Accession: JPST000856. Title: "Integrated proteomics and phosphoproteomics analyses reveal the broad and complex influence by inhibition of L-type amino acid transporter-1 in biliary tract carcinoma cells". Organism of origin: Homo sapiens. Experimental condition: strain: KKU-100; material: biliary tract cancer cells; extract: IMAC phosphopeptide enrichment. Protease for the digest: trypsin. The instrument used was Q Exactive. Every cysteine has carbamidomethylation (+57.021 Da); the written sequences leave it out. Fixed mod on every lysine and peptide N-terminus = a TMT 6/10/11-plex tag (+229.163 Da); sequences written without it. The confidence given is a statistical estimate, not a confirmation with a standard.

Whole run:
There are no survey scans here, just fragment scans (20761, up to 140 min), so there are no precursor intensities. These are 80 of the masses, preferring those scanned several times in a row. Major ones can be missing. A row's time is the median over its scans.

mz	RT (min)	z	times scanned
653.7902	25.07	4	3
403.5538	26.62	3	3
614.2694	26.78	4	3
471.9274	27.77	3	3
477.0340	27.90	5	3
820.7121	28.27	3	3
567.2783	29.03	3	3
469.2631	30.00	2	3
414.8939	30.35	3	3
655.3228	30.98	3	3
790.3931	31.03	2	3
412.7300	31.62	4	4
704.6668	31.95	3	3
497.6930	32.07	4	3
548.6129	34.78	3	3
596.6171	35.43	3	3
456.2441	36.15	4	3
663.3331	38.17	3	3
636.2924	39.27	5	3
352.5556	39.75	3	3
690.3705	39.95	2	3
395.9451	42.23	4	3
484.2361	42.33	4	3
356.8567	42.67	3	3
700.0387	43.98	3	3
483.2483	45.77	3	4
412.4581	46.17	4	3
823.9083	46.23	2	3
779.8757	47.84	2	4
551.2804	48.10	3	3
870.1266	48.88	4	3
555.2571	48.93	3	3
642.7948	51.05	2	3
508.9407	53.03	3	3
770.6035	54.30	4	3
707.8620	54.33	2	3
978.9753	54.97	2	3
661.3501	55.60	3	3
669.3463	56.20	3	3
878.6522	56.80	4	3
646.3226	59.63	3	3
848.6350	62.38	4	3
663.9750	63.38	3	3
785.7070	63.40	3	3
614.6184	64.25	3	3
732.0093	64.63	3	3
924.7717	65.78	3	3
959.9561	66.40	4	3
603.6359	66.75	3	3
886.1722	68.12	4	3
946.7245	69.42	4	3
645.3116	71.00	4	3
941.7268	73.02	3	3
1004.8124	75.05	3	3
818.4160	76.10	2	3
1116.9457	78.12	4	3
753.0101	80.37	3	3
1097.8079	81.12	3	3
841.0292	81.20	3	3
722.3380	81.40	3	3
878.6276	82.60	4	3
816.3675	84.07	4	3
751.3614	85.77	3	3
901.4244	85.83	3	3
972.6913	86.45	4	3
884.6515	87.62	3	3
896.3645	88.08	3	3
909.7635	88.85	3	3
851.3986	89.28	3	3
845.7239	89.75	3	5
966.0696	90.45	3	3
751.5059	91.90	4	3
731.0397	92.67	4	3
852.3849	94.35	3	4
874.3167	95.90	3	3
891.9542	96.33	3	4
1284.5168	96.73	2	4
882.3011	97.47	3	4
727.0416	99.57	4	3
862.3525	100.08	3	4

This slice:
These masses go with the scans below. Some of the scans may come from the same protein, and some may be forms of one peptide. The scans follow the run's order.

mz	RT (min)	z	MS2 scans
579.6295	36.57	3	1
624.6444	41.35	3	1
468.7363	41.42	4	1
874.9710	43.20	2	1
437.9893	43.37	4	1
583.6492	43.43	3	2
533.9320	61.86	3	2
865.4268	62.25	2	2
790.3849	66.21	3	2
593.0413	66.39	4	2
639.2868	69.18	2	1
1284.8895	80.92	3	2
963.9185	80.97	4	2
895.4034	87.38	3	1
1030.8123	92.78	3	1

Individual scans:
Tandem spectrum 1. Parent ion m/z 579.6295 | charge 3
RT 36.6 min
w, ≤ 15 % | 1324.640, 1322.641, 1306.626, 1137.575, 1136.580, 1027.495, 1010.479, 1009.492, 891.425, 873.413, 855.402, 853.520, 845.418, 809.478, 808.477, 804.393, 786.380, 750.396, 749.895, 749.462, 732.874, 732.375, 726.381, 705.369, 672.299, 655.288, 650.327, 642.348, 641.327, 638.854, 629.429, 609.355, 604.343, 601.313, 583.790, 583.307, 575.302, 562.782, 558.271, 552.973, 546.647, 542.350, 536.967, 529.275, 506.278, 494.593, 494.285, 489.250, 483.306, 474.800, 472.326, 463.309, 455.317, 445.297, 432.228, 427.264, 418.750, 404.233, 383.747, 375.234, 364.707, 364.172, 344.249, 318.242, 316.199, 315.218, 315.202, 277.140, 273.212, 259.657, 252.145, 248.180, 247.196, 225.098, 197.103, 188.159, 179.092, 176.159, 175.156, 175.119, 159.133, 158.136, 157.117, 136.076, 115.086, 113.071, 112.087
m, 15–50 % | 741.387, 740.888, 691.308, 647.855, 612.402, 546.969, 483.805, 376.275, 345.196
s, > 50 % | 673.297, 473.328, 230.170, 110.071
Shortlist:
* DSGS(ph)DLSHRPK (very likely, 95%)
Assignments:
376.28 → y1
473.33 → y2
629.43 → y3
315.22 → y3++
383.75 → y4++
853.52 → y5
427.26 → y5++
483.81 → y6++
345.20 → b1
432.23 → b2
489.25 → b3
455.32 → y2-H2O
612.40 → y3-NH3
749.46 → y4-NH3
375.23 → y4-NH3++
418.75 → y5-NH3++
474.80 → y6-H2O++
604.34 → y9-H3PO4++
647.86 → y10-H3PO4++
558.27 → b4-H3PO4
673.30 → b5-H3PO4
786.38 → b6-H3PO4
873.41 → b7-H3PO4
1010.48 → b8-H3PO4
583.79 → b9-H3PO4++
672.30 → b10-H2O++
404.23 → a2
546.97 → p-H3PO4+++
197.10 → int(SH-CO)
225.10 → int(SH)
494.29 → int(LSHR)
110.07 → H immonium
112.09 → R-NH3 immonium
230.17 → cleaved tag

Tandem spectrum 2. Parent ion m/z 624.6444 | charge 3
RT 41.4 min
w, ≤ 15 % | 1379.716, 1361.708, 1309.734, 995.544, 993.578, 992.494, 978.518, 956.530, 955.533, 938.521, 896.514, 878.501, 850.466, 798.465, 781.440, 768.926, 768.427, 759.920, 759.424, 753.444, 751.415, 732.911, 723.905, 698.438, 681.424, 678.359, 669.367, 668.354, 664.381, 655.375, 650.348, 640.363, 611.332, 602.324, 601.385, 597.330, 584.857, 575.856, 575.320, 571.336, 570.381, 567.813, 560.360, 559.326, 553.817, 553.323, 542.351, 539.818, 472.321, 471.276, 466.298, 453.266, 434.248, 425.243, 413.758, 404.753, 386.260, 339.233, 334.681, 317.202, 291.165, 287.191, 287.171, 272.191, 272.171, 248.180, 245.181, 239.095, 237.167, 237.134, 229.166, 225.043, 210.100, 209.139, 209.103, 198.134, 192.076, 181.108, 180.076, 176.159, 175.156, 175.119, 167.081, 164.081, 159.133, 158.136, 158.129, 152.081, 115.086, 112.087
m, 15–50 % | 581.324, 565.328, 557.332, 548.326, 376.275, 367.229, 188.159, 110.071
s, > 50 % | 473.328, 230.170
Shortlist:
* HVDSLS(ph)QRS(ph)PK (near certain, 99%)
Assignments:
376.28 → y1
473.33 → y2
237.17 → y2++
367.23 → b1
466.30 → b2
581.32 → b3
291.17 → b3++
668.35 → b4
334.68 → b4++
781.44 → b5
542.35 → y3-H3PO4
413.76 → y5-H3PO4++
650.35 → b4-H2O
850.47 → b6-H3PO4
978.52 → b7-H3PO4
567.81 → b8-H3PO4++
339.23 → a1
553.32 → a3
640.36 → a4
753.44 → a5
110.07 → H immonium
112.09 → R-NH3 immonium
230.17 → cleaved tag

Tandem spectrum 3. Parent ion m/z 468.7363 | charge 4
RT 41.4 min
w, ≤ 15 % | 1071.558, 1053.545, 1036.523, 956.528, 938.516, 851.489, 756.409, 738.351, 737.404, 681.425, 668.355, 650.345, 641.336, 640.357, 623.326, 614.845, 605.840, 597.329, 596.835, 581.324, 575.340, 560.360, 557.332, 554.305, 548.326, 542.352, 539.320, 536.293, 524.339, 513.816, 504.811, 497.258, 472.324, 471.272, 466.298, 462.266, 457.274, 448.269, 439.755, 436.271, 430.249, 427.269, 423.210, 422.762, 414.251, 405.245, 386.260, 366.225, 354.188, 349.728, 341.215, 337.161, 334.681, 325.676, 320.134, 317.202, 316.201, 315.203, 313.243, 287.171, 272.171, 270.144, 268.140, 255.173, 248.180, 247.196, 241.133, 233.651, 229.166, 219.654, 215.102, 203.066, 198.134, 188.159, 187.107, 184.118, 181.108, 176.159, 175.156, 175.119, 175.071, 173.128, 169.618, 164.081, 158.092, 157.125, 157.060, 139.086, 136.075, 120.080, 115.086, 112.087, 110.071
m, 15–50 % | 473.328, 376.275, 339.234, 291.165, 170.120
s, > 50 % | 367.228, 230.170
Shortlist:
* HVDS(ph)LS(ph)QRSPK (toss-up, 45%)
* HVDSLS(ph)QRS(ph)PK (long shot, 35%)
* HVDS(ph)LSQRS(ph)PK (long shot, 20%)
The doubt is over which residue is modified.
Assignments (top candidate):
376.28 → y1
473.33 → y2
560.36 → y3
422.76 → y5++
367.23 → b1
184.12 → b1++
466.30 → b2
233.65 → b2++
581.32 → b3
291.17 → b3++
542.35 → y3-H2O
272.17 → y3-NH3++
349.73 → y4-H2O++
414.25 → y5-NH3++
457.27 → y6-H3PO4++
497.26 → y6-H2O++
513.82 → y7-H3PO4++
650.35 → b4-H3PO4
325.68 → b4-H3PO4++
339.23 → a1
187.11 → int(VD-CO)
215.10 → int(VD)
110.07 → H immonium
112.09 → R-NH3 immonium
230.17 → cleaved tag

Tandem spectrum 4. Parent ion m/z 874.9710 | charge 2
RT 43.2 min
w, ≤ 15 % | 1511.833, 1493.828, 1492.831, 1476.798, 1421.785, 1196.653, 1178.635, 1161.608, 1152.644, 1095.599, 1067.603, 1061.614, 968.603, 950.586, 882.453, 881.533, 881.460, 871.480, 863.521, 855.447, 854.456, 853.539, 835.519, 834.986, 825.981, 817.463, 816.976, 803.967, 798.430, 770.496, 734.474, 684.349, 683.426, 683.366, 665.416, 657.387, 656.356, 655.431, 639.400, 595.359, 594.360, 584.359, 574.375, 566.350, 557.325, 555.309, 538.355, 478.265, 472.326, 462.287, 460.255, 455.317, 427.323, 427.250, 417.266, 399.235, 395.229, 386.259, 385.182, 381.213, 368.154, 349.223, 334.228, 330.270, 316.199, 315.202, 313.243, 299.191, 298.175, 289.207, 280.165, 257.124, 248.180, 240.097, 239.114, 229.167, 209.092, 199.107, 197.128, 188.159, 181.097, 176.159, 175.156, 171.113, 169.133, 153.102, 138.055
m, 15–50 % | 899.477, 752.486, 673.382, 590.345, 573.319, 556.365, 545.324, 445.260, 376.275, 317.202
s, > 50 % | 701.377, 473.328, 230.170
Shortlist:
* SQQQPTPVT(ph)PK (near certain, 99%)
Assignments:
376.28 → y1
473.33 → y2
317.20 → b1
445.26 → b2
573.32 → b3
701.38 → b4
798.43 → b5
899.48 → b6
1095.60 → b8
455.32 → y2-H2O
556.37 → y3-H3PO4
655.43 → y4-H3PO4
752.49 → y5-H3PO4
853.54 → y6-H3PO4
950.59 → y7-H3PO4
427.25 → b2-H2O
555.31 → b3-H2O
683.37 → b4-H2O
684.35 → b4-NH3
881.46 → b6-H2O
882.45 → b6-NH3
1178.64 → b9-H3PO4
289.21 → a1
417.27 → a2
545.32 → a3
673.38 → a4
871.48 → a6
1067.60 → a8
825.98 → p-H3PO4++
169.13 → int(PV-CO)
171.11 → int(PT-CO)
181.10 → int(PT-H2O)
197.13 → int(PV)
199.11 → int(PT)
257.12 → int(QQ)
280.17 → int(TPV-H2O)
298.18 → int(TPV)
385.18 → int(QQQ)
395.23 → int(PTPV)
230.17 → cleaved tag

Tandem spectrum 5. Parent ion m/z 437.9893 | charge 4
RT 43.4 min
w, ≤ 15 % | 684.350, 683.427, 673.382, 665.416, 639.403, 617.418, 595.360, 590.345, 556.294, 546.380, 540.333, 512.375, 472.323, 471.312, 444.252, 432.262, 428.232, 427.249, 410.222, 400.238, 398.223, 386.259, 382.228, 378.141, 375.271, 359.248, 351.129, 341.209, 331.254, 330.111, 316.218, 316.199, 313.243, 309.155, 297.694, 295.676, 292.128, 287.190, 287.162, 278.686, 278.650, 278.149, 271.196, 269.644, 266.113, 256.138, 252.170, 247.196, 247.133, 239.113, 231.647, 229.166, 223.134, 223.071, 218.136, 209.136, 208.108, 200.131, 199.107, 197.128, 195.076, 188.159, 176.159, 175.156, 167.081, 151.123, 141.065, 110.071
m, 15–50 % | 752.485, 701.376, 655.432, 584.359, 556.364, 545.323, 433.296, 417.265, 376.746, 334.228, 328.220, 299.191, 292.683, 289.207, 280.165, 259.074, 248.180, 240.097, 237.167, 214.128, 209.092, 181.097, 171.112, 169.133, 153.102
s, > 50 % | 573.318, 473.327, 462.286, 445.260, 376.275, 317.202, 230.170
Same neutral mass as scan 4, in a different charge state and at about the same time. Recurring here: scan 4's b1, b2, b3, b4, y1 and y2.
Shortlist:
* SQQQPTPVT(ph)PK (near certain, 99%)
Assignments:
376.28 → y1
473.33 → y2
237.17 → y2++
317.20 → b1
445.26 → b2
573.32 → b3
701.38 → b4
359.25 → y1-NH3
556.36 → y3-H3PO4
278.69 → y3-H3PO4++
655.43 → y4-H3PO4
328.22 → y4-H3PO4++
752.49 → y5-H3PO4
376.75 → y5-H3PO4++
427.25 → b2-H2O
428.23 → b2-NH3
556.29 → b3-NH3
684.35 → b4-NH3
289.21 → a1
417.27 → a2
545.32 → a3
673.38 → a4
169.13 → int(PV-CO)
171.11 → int(PT-CO)
181.10 → int(PT-H2O)
197.13 → int(PV)
199.11 → int(PT)
378.14 → int(PVT(ph))
230.17 → cleaved tag

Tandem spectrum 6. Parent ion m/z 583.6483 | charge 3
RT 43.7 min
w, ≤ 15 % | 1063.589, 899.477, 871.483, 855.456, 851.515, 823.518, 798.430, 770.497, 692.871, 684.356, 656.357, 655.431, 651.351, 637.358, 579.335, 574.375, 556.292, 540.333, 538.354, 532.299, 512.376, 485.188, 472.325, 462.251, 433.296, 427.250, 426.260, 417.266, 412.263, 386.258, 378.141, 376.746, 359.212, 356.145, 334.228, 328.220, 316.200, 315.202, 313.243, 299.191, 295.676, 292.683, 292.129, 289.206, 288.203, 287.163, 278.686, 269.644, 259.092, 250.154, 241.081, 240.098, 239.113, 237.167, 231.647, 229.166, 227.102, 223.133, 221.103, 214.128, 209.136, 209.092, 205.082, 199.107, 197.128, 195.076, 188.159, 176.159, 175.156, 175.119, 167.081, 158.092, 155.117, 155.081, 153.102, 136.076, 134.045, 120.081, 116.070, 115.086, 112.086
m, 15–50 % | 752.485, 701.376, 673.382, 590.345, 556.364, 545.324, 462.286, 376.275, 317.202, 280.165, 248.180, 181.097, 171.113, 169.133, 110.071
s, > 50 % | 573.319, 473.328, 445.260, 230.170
The same neutral mass as scan 4, in a different charge state. Shared peaks include that scan's b1, b2, b3, b4, b5, b6, y1 and y2.
Shortlist:
* SQQQPTPVT(ph)PK (near certain, 99%)
Assignments:
376.28 → y1
473.33 → y2
237.17 → y2++
317.20 → b1
445.26 → b2
573.32 → b3
701.38 → b4
798.43 → b5
899.48 → b6
556.36 → y3-H3PO4
278.69 → y3-H3PO4++
655.43 → y4-H3PO4
328.22 → y4-H3PO4++
752.49 → y5-H3PO4
376.75 → y5-H3PO4++
427.25 → b2-H2O
556.29 → b3-NH3
684.36 → b4-NH3
289.21 → a1
417.27 → a2
545.32 → a3
673.38 → a4
871.48 → a6
169.13 → int(PV-CO)
171.11 → int(PT-CO)
181.10 → int(PT-H2O)
197.13 → int(PV)
199.11 → int(PT)
378.14 → int(PVT(ph))
230.17 → cleaved tag

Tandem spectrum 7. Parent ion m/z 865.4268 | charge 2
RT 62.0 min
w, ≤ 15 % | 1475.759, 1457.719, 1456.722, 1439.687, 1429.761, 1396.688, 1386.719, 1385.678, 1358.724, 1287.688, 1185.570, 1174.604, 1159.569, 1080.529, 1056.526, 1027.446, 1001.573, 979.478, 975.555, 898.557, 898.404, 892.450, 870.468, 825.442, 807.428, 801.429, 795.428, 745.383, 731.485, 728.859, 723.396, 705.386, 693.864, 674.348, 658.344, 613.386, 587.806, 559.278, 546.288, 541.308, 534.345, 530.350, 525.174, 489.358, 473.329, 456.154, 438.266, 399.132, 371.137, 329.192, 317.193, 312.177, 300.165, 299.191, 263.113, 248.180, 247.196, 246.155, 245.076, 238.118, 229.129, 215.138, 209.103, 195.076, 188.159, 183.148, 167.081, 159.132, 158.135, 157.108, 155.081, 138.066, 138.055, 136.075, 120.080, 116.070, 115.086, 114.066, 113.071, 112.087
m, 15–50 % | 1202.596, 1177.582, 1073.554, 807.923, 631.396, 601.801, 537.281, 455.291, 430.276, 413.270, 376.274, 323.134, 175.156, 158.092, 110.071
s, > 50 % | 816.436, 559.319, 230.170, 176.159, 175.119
Shortlist:
* S(ph)RPTSFADELAAR (near certain, 99%)
Assignments:
175.12 → y1
246.16 → y2
317.19 → y3
430.28 → y4
559.32 → y5
674.35 → y6
745.38 → y7
892.45 → y8
979.48 → y9
1080.53 → y10
1177.58 → y11
157.11 → y1-H2O
158.09 → y1-NH3
229.13 → y2-NH3
300.17 → y3-NH3
541.31 → y5-H2O
1159.57 → y11-H2O
455.29 → b2-H3PO4
1073.55 → b8-H3PO4
537.28 → b8-H3PO4++
1202.60 → b9-H3PO4
601.80 → b9-H3PO4++
658.34 → b10-H3PO4++
1386.72 → b11-H3PO4
693.86 → b11-H3PO4++
816.44 → p-H3PO4++
245.08 → int(DE)
112.09 → R-NH3 immonium
120.08 → F immonium
230.17 → cleaved tag

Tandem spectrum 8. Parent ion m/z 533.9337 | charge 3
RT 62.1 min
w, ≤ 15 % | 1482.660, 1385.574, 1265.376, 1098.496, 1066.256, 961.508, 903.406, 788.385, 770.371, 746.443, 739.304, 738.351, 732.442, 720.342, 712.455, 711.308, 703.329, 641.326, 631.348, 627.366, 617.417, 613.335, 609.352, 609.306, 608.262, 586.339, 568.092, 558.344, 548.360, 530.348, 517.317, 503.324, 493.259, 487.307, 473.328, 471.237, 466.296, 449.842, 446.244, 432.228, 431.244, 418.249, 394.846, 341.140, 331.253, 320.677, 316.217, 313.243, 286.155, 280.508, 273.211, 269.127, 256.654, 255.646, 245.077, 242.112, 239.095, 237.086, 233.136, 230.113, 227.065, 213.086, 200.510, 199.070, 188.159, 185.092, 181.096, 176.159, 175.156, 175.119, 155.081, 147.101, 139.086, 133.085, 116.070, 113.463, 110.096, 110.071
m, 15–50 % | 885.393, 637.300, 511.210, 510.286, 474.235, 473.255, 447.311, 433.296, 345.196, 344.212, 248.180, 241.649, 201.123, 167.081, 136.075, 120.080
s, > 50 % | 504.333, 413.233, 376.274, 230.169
Shortlist:
* NS(ph)PMEDLGAK (near certain, 99%)
Assignments:
376.27 → y1
447.31 → y2
504.33 → y3
617.42 → y4
732.44 → y5
431.24 → y6++
344.21 → b1
511.21 → b2
608.26 → b3
739.30 → b4
487.31 → y3-NH3
413.23 → b2-H3PO4
510.29 → b3-H3PO4
641.33 → b4-H3PO4
770.37 → b5-H3PO4
885.39 → b6-H3PO4
316.22 → a1
711.31 → a4
230.17 → cleaved tag

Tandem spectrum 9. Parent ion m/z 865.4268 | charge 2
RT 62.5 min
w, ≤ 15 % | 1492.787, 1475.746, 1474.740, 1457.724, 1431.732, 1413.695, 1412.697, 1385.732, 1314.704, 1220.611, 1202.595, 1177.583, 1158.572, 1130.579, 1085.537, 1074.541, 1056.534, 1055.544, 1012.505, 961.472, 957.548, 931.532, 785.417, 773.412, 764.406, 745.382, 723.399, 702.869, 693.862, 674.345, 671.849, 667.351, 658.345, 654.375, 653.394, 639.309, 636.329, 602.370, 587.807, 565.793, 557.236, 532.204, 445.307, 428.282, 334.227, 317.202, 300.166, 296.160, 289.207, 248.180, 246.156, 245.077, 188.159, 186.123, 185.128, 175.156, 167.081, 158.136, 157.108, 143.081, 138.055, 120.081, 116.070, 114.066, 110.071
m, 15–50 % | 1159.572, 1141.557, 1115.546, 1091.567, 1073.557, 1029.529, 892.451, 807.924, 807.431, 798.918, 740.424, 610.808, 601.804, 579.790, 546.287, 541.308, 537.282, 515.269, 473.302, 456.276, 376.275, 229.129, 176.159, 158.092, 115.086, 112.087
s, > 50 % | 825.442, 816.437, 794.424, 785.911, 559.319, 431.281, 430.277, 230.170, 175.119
The same precursor as scan 7. A modification may sit on another residue here, which would move the fragments between the two sites. Shared peaks include scan 7's y1, y2, y4, y5, y6, y7 and y8.
Shortlist:
* SRPTS(ph)FADELAAR (very likely, 95%)
Assignments:
175.12 → y1
246.16 → y2
430.28 → y4
559.32 → y5
674.35 → y6
745.38 → y7
892.45 → y8
317.20 → b1
473.30 → b2
157.11 → y1-H2O
158.09 → y1-NH3
229.13 → y2-NH3
300.17 → y3-NH3
541.31 → y5-H2O
961.47 → y9-H3PO4
1159.57 → y11-H3PO4
456.28 → b2-NH3
653.39 → b4-H2O
654.38 → b4-NH3
740.42 → b5-H3PO4
1073.56 → b8-H3PO4
537.28 → b8-H3PO4++
1202.60 → b9-H3PO4
601.80 → b9-H3PO4++
658.35 → b10-H3PO4++
693.86 → b11-H3PO4++
289.21 → a1
445.31 → a2
816.44 → p-H3PO4++
112.09 → R-NH3 immonium
120.08 → F immonium
230.17 → cleaved tag

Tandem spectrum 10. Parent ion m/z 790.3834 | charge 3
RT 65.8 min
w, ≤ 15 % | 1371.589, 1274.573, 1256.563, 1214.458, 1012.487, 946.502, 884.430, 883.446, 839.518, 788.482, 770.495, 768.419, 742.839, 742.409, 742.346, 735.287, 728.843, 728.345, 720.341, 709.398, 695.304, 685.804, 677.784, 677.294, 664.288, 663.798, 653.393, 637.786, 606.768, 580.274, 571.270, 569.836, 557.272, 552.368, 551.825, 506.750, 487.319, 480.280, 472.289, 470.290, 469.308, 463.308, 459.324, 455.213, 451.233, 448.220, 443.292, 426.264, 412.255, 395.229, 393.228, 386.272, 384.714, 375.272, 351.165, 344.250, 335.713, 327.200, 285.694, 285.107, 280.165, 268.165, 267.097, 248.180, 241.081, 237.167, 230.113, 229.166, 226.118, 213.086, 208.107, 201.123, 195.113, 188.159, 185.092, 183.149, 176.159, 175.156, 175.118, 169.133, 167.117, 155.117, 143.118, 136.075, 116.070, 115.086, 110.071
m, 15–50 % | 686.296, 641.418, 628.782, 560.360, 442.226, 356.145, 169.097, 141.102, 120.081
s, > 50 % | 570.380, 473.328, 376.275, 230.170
Shortlist:
* RTPS(ph)DDEEDNLFAPPK (near certain, 98%)
Assignments:
376.28 → y1
473.33 → y2
237.17 → y2++
570.38 → y3
285.69 → y3++
641.42 → y4
788.48 → y5
386.27 → b1
487.32 → b2
552.37 → y3-H2O
469.31 → b2-H2O
470.29 → b2-NH3
653.39 → b4-H3PO4
327.20 → b4-H3PO4++
768.42 → b5-H3PO4
384.71 → b5-H3PO4++
883.45 → b6-H3PO4
442.23 → b6-H3PO4++
1012.49 → b7-H3PO4
506.75 → b7-H3PO4++
571.27 → b8-H3PO4++
1256.56 → b9-H3PO4
628.78 → b9-H3PO4++
685.80 → b10-H3PO4++
742.35 → b11-H3PO4++
459.32 → a2
141.10 → int(AP-CO)
167.12 → int(PP-CO)
169.10 → int(AP)
195.11 → int(PP)
120.08 → F immonium
230.17 → cleaved tag

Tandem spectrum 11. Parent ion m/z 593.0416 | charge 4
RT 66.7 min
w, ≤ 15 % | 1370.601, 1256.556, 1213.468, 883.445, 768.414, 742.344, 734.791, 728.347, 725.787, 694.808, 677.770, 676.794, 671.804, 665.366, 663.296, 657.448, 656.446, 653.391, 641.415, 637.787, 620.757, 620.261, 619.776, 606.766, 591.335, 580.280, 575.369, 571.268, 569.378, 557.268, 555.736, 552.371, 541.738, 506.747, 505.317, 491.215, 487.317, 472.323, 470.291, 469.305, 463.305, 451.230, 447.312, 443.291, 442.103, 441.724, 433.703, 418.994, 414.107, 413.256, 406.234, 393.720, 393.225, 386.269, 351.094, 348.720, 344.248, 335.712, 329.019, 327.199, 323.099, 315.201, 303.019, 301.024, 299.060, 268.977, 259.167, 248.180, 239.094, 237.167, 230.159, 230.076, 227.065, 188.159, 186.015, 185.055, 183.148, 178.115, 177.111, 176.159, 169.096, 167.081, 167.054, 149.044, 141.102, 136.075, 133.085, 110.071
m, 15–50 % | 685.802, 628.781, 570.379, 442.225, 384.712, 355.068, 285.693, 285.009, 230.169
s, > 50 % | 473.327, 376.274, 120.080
Same neutral mass as scan 10, at another charge. The peaks in common include that scan's b1, b2, y1, y2, y2++, y3, y3++ and y4.
Shortlist:
* RTPS(ph)DDEEDNLFAPPK (near certain, 98%)
Assignments:
376.27 → y1
473.33 → y2
237.17 → y2++
570.38 → y3
285.69 → y3++
641.42 → y4
386.27 → b1
487.32 → b2
433.70 → b5++
491.22 → b6++
555.74 → b7++
620.26 → b8++
677.77 → b9++
734.79 → b10++
552.37 → y3-H2O
469.31 → b2-H2O
470.29 → b2-NH3
653.39 → b4-H3PO4
327.20 → b4-H3PO4++
768.41 → b5-H3PO4
384.71 → b5-H3PO4++
883.45 → b6-H3PO4
442.23 → b6-H3PO4++
506.75 → b7-H3PO4++
571.27 → b8-H3PO4++
1256.56 → b9-H3PO4
628.78 → b9-H3PO4++
1370.60 → b10-H3PO4
685.80 → b10-H3PO4++
725.79 → b10-H2O++
742.34 → b11-H3PO4++
141.10 → int(AP-CO)
169.10 → int(AP)
230.08 → int(DN)
120.08 → F immonium
230.17 → cleaved tag
620.76 → b8++ isotope

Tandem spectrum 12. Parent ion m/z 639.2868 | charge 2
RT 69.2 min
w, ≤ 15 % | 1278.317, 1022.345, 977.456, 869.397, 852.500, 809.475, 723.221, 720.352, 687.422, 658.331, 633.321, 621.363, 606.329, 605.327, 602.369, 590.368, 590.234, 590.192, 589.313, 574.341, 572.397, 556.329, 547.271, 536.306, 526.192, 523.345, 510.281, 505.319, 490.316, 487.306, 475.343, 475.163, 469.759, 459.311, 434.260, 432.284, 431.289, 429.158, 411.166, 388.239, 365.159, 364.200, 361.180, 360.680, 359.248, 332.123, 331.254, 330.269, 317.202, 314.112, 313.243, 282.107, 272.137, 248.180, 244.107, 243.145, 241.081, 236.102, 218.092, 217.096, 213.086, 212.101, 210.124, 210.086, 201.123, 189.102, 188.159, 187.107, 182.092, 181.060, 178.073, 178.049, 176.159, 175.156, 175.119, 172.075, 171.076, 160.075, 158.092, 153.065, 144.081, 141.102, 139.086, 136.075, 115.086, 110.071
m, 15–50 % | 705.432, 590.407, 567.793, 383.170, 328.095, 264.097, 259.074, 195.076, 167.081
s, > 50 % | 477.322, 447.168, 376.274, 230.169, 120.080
Shortlist: no reliable match

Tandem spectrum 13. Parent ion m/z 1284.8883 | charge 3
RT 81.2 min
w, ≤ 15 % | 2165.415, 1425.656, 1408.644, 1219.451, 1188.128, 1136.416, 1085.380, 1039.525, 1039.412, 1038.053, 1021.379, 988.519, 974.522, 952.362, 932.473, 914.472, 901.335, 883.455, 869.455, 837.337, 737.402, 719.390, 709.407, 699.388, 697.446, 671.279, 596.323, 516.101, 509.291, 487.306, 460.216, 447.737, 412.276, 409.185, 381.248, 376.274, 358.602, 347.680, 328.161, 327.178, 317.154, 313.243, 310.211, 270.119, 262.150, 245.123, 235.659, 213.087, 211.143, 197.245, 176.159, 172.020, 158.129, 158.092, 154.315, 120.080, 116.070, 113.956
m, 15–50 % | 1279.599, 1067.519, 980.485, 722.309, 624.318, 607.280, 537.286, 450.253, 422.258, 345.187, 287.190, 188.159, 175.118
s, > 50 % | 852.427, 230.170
Shortlist:
* GYSSLDQSPDEKPLVALDT(ph)DS(ph)DDDFDM(ox)SR (near certain, 99%)
Assignments:
175.12 → y1
262.15 → y2
409.19 → y3
671.28 → y5
901.34 → y7
287.19 → b1
450.25 → b2
537.29 → b3
624.32 → b4
737.40 → b5
852.43 → b6
980.49 → b7
1067.52 → b8
1279.60 → b10
1408.64 → b11
883.46 → b12++
988.52 → b14++
1038.05 → b15++
158.09 → y1-NH3
245.12 → y2-NH3
345.19 → y3-CH4SO
460.22 → y4-CH4SO
607.28 → y5-CH4SO
722.31 → y6-CH4SO
837.34 → y7-CH4SO
952.36 → y8-CH4SO
1085.38 → y9-H3PO4
719.39 → b5-H2O
422.26 → a2
509.29 → a3
596.32 → a4
709.41 → a5
1039.53 → a8
211.14 → int(PL)
213.09 → int(PD)
310.21 → int(PLV)
381.25 → int(PLVA)
487.31 → int(EK)
697.45 → int(EKPL)
699.39 → int(PDEK)
120.08 → F immonium
230.17 → cleaved tag

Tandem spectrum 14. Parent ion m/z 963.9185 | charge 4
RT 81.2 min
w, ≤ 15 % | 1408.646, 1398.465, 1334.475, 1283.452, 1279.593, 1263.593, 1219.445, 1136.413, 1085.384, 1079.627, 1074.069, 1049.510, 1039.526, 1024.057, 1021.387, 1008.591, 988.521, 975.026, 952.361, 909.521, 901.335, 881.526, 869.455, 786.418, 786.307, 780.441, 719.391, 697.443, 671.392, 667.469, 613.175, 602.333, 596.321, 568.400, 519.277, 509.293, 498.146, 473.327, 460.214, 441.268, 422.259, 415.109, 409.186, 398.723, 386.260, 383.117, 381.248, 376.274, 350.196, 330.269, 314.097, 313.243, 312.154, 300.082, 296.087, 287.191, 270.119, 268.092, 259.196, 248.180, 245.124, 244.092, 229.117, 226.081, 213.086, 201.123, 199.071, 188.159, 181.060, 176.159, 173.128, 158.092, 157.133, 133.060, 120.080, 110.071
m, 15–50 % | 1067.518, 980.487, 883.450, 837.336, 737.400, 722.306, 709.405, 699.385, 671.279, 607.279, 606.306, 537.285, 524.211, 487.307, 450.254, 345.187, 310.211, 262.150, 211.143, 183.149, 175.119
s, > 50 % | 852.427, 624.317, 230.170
Same neutral mass as scan 13, at another charge and at about the same time. The peaks in common include scan 13's b11, b12++, b14++, y1, y2, y3, y5 and y7.
Shortlist:
* GYSSLDQSPDEKPLVALDT(ph)DS(ph)DDDFDM(ox)SR (near certain, 99%)
Assignments:
175.12 → y1
262.15 → y2
409.19 → y3
524.21 → y4
671.28 → y5
786.31 → y6
901.34 → y7
287.19 → b1
450.25 → b2
537.29 → b3
624.32 → b4
737.40 → b5
852.43 → b6
980.49 → b7
1067.52 → b8
1279.59 → b10
1408.65 → b11
883.45 → b12++
988.52 → b14++
158.09 → y1-NH3
245.12 → y2-NH3
345.19 → y3-CH4SO
460.21 → y4-CH4SO
607.28 → y5-CH4SO
722.31 → y6-CH4SO
837.34 → y7-CH4SO
952.36 → y8-CH4SO
1085.38 → y9-H3PO4
519.28 → b3-H2O
606.31 → b4-H2O
719.39 → b5-H2O
1049.51 → b8-H2O
259.20 → a1
422.26 → a2
509.29 → a3
596.32 → a4
709.41 → a5
1039.53 → a8
173.13 → int(SL-CO)
183.15 → int(PL-CO)
201.12 → int(SL)
211.14 → int(PL)
213.09 → int(PD)
229.12 → int(LD)
244.09 → int(DQ)
310.21 → int(PLV)
381.25 → int(PLVA)
487.31 → int(EK)
568.40 → int(KPL)
602.33 → int(DEK)
667.47 → int(KPLV)
697.44 → int(EKPL)
699.39 → int(PDEK)
909.52 → int(PDEKPL)
120.08 → F immonium
230.17 → cleaved tag

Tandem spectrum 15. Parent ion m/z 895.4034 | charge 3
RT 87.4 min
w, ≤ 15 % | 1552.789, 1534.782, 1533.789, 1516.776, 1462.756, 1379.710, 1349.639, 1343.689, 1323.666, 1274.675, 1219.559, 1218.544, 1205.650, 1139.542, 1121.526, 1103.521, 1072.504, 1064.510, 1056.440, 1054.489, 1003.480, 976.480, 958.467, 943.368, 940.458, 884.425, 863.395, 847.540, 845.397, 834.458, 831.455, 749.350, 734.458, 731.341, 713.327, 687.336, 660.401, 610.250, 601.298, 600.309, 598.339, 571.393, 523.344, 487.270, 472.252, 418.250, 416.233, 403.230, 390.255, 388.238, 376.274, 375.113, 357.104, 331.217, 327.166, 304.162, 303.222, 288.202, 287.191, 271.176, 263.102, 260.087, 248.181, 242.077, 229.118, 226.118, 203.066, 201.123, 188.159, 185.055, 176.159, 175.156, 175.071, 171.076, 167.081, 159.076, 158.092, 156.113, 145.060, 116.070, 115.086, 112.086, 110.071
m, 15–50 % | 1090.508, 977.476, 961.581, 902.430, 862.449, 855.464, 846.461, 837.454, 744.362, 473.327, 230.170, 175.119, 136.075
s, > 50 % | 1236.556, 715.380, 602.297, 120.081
Shortlist:
* GEADLFDSGDIFSTGTGSQS(ph)VER (very likely, 90%)
* GEADLFDSGDIFSTGTGS(ph)QSVER (long shot, 10%)
The doubt is over which residue is modified.
Assignments (top candidate):
175.12 → y1
304.16 → y2
403.23 → y3
287.19 → b1
416.23 → b2
487.27 → b3
602.30 → b4
715.38 → b5
862.45 → b6
977.48 → b7
1064.51 → b8
1121.53 → b9
1236.56 → b10
1349.64 → b11
158.09 → y1-NH3
472.25 → y4-H3PO4
600.31 → y5-H3PO4
687.34 → y6-H3PO4
744.36 → y7-H3PO4
902.43 → y9-H3PO4
1003.48 → y10-H3PO4
1090.51 → y11-H3PO4
1103.52 → b9-H2O
1218.54 → b10-H2O
388.24 → a2
834.46 → a6
145.06 → int(SG)
159.08 → int(TG)
175.07 → int(DS-CO)
185.06 → int(DS-H2O)
201.12 → int(DL-CO)
203.07 → int(DS)
229.12 → int(DL)
242.08 → int(DSG-H2O)
260.09 → int(DSG)
263.10 → int(FD)
375.11 → int(DSGD)
112.09 → R-NH3 immonium
120.08 → F immonium
230.17 → cleaved tag

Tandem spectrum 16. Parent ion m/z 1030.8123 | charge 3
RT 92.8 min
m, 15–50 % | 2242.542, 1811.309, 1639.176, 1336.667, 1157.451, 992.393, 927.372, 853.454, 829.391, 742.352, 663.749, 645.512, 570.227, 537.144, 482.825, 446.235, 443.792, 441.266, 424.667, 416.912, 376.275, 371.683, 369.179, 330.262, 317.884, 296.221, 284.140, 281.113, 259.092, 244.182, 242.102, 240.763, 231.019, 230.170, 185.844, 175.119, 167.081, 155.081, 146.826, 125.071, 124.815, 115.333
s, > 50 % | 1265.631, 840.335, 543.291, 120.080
Shortlist:
* AAS(ph)GEDSTEEALAAAAAPWEGGPVPGVDR (very likely, 90%)
Assignments:
175.12 → y1
446.24 → y4
543.29 → y5
853.45 → y9
1265.63 → y12
1336.67 → y13
840.34 → b6
927.37 → b7
1157.45 → b9
441.27 → b3-H3PO4
742.35 → b6-H3PO4
829.39 → b7-H3PO4
369.18 → int(PGVD)
230.17 → cleaved tag

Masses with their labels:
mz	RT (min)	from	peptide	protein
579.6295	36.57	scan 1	DSGS(ph)DLSHRPK	KAT7
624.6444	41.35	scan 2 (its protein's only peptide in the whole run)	HVDSLS(ph)QRS(ph)PK	SEPTIN9 (rests on one peptide)
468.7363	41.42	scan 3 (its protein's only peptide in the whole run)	HVDS(ph)LS(ph)QRSPK (site uncertain)	SEPTIN9 (rests on one peptide)
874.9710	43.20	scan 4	SQQQPTPVT(ph)PK	KAT7
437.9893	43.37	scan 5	SQQQPTPVT(ph)PK	KAT7
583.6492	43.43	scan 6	SQQQPTPVT(ph)PK	KAT7
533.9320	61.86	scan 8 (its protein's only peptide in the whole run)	NS(ph)PMEDLGAK	TBC1D9B (rests on one peptide)
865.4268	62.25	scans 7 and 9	S(ph)RPTSFADELAAR	WASHC2A (or a close relative)
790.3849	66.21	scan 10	RTPS(ph)DDEEDNLFAPPK	WASHC2A (or a close relative)
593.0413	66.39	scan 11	RTPS(ph)DDEEDNLFAPPK	WASHC2A (or a close relative)
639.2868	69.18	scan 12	unknown	-
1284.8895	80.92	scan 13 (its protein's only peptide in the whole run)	GYSSLDQSPDEKPLVALDT(ph)DS(ph)DDDFDM(ox)SR	FAM219A (rests on one peptide)
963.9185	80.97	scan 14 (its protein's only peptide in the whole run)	GYSSLDQSPDEKPLVALDT(ph)DS(ph)DDDFDM(ox)SR	FAM219A (rests on one peptide)
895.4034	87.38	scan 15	GEADLFDSGDIFSTGTGSQS(ph)VER (site uncertain)	WASHC2A (or a close relative)
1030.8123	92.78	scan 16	AAS(ph)GEDSTEEALAAAAAPWEGGPVPGVDR	WASHC2A

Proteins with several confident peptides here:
- Scans 1, 4, 5 and 6: 2 peptides of Histone acetyltransferase KAT7 (KAT7, O95251). These scans cover residues 80-90 and 161-171 of its 611 residues.
- Scans 7, 9, 10, 11, 15 and 16: 4 peptides of WASH complex subunit 2A (WASHC2A, Q641Q2). These scans cover residues 284-296, 330-345, 1085-1113 and 1125-1147 of its 1341 residues. 3 of the peptides could also come from a close relative.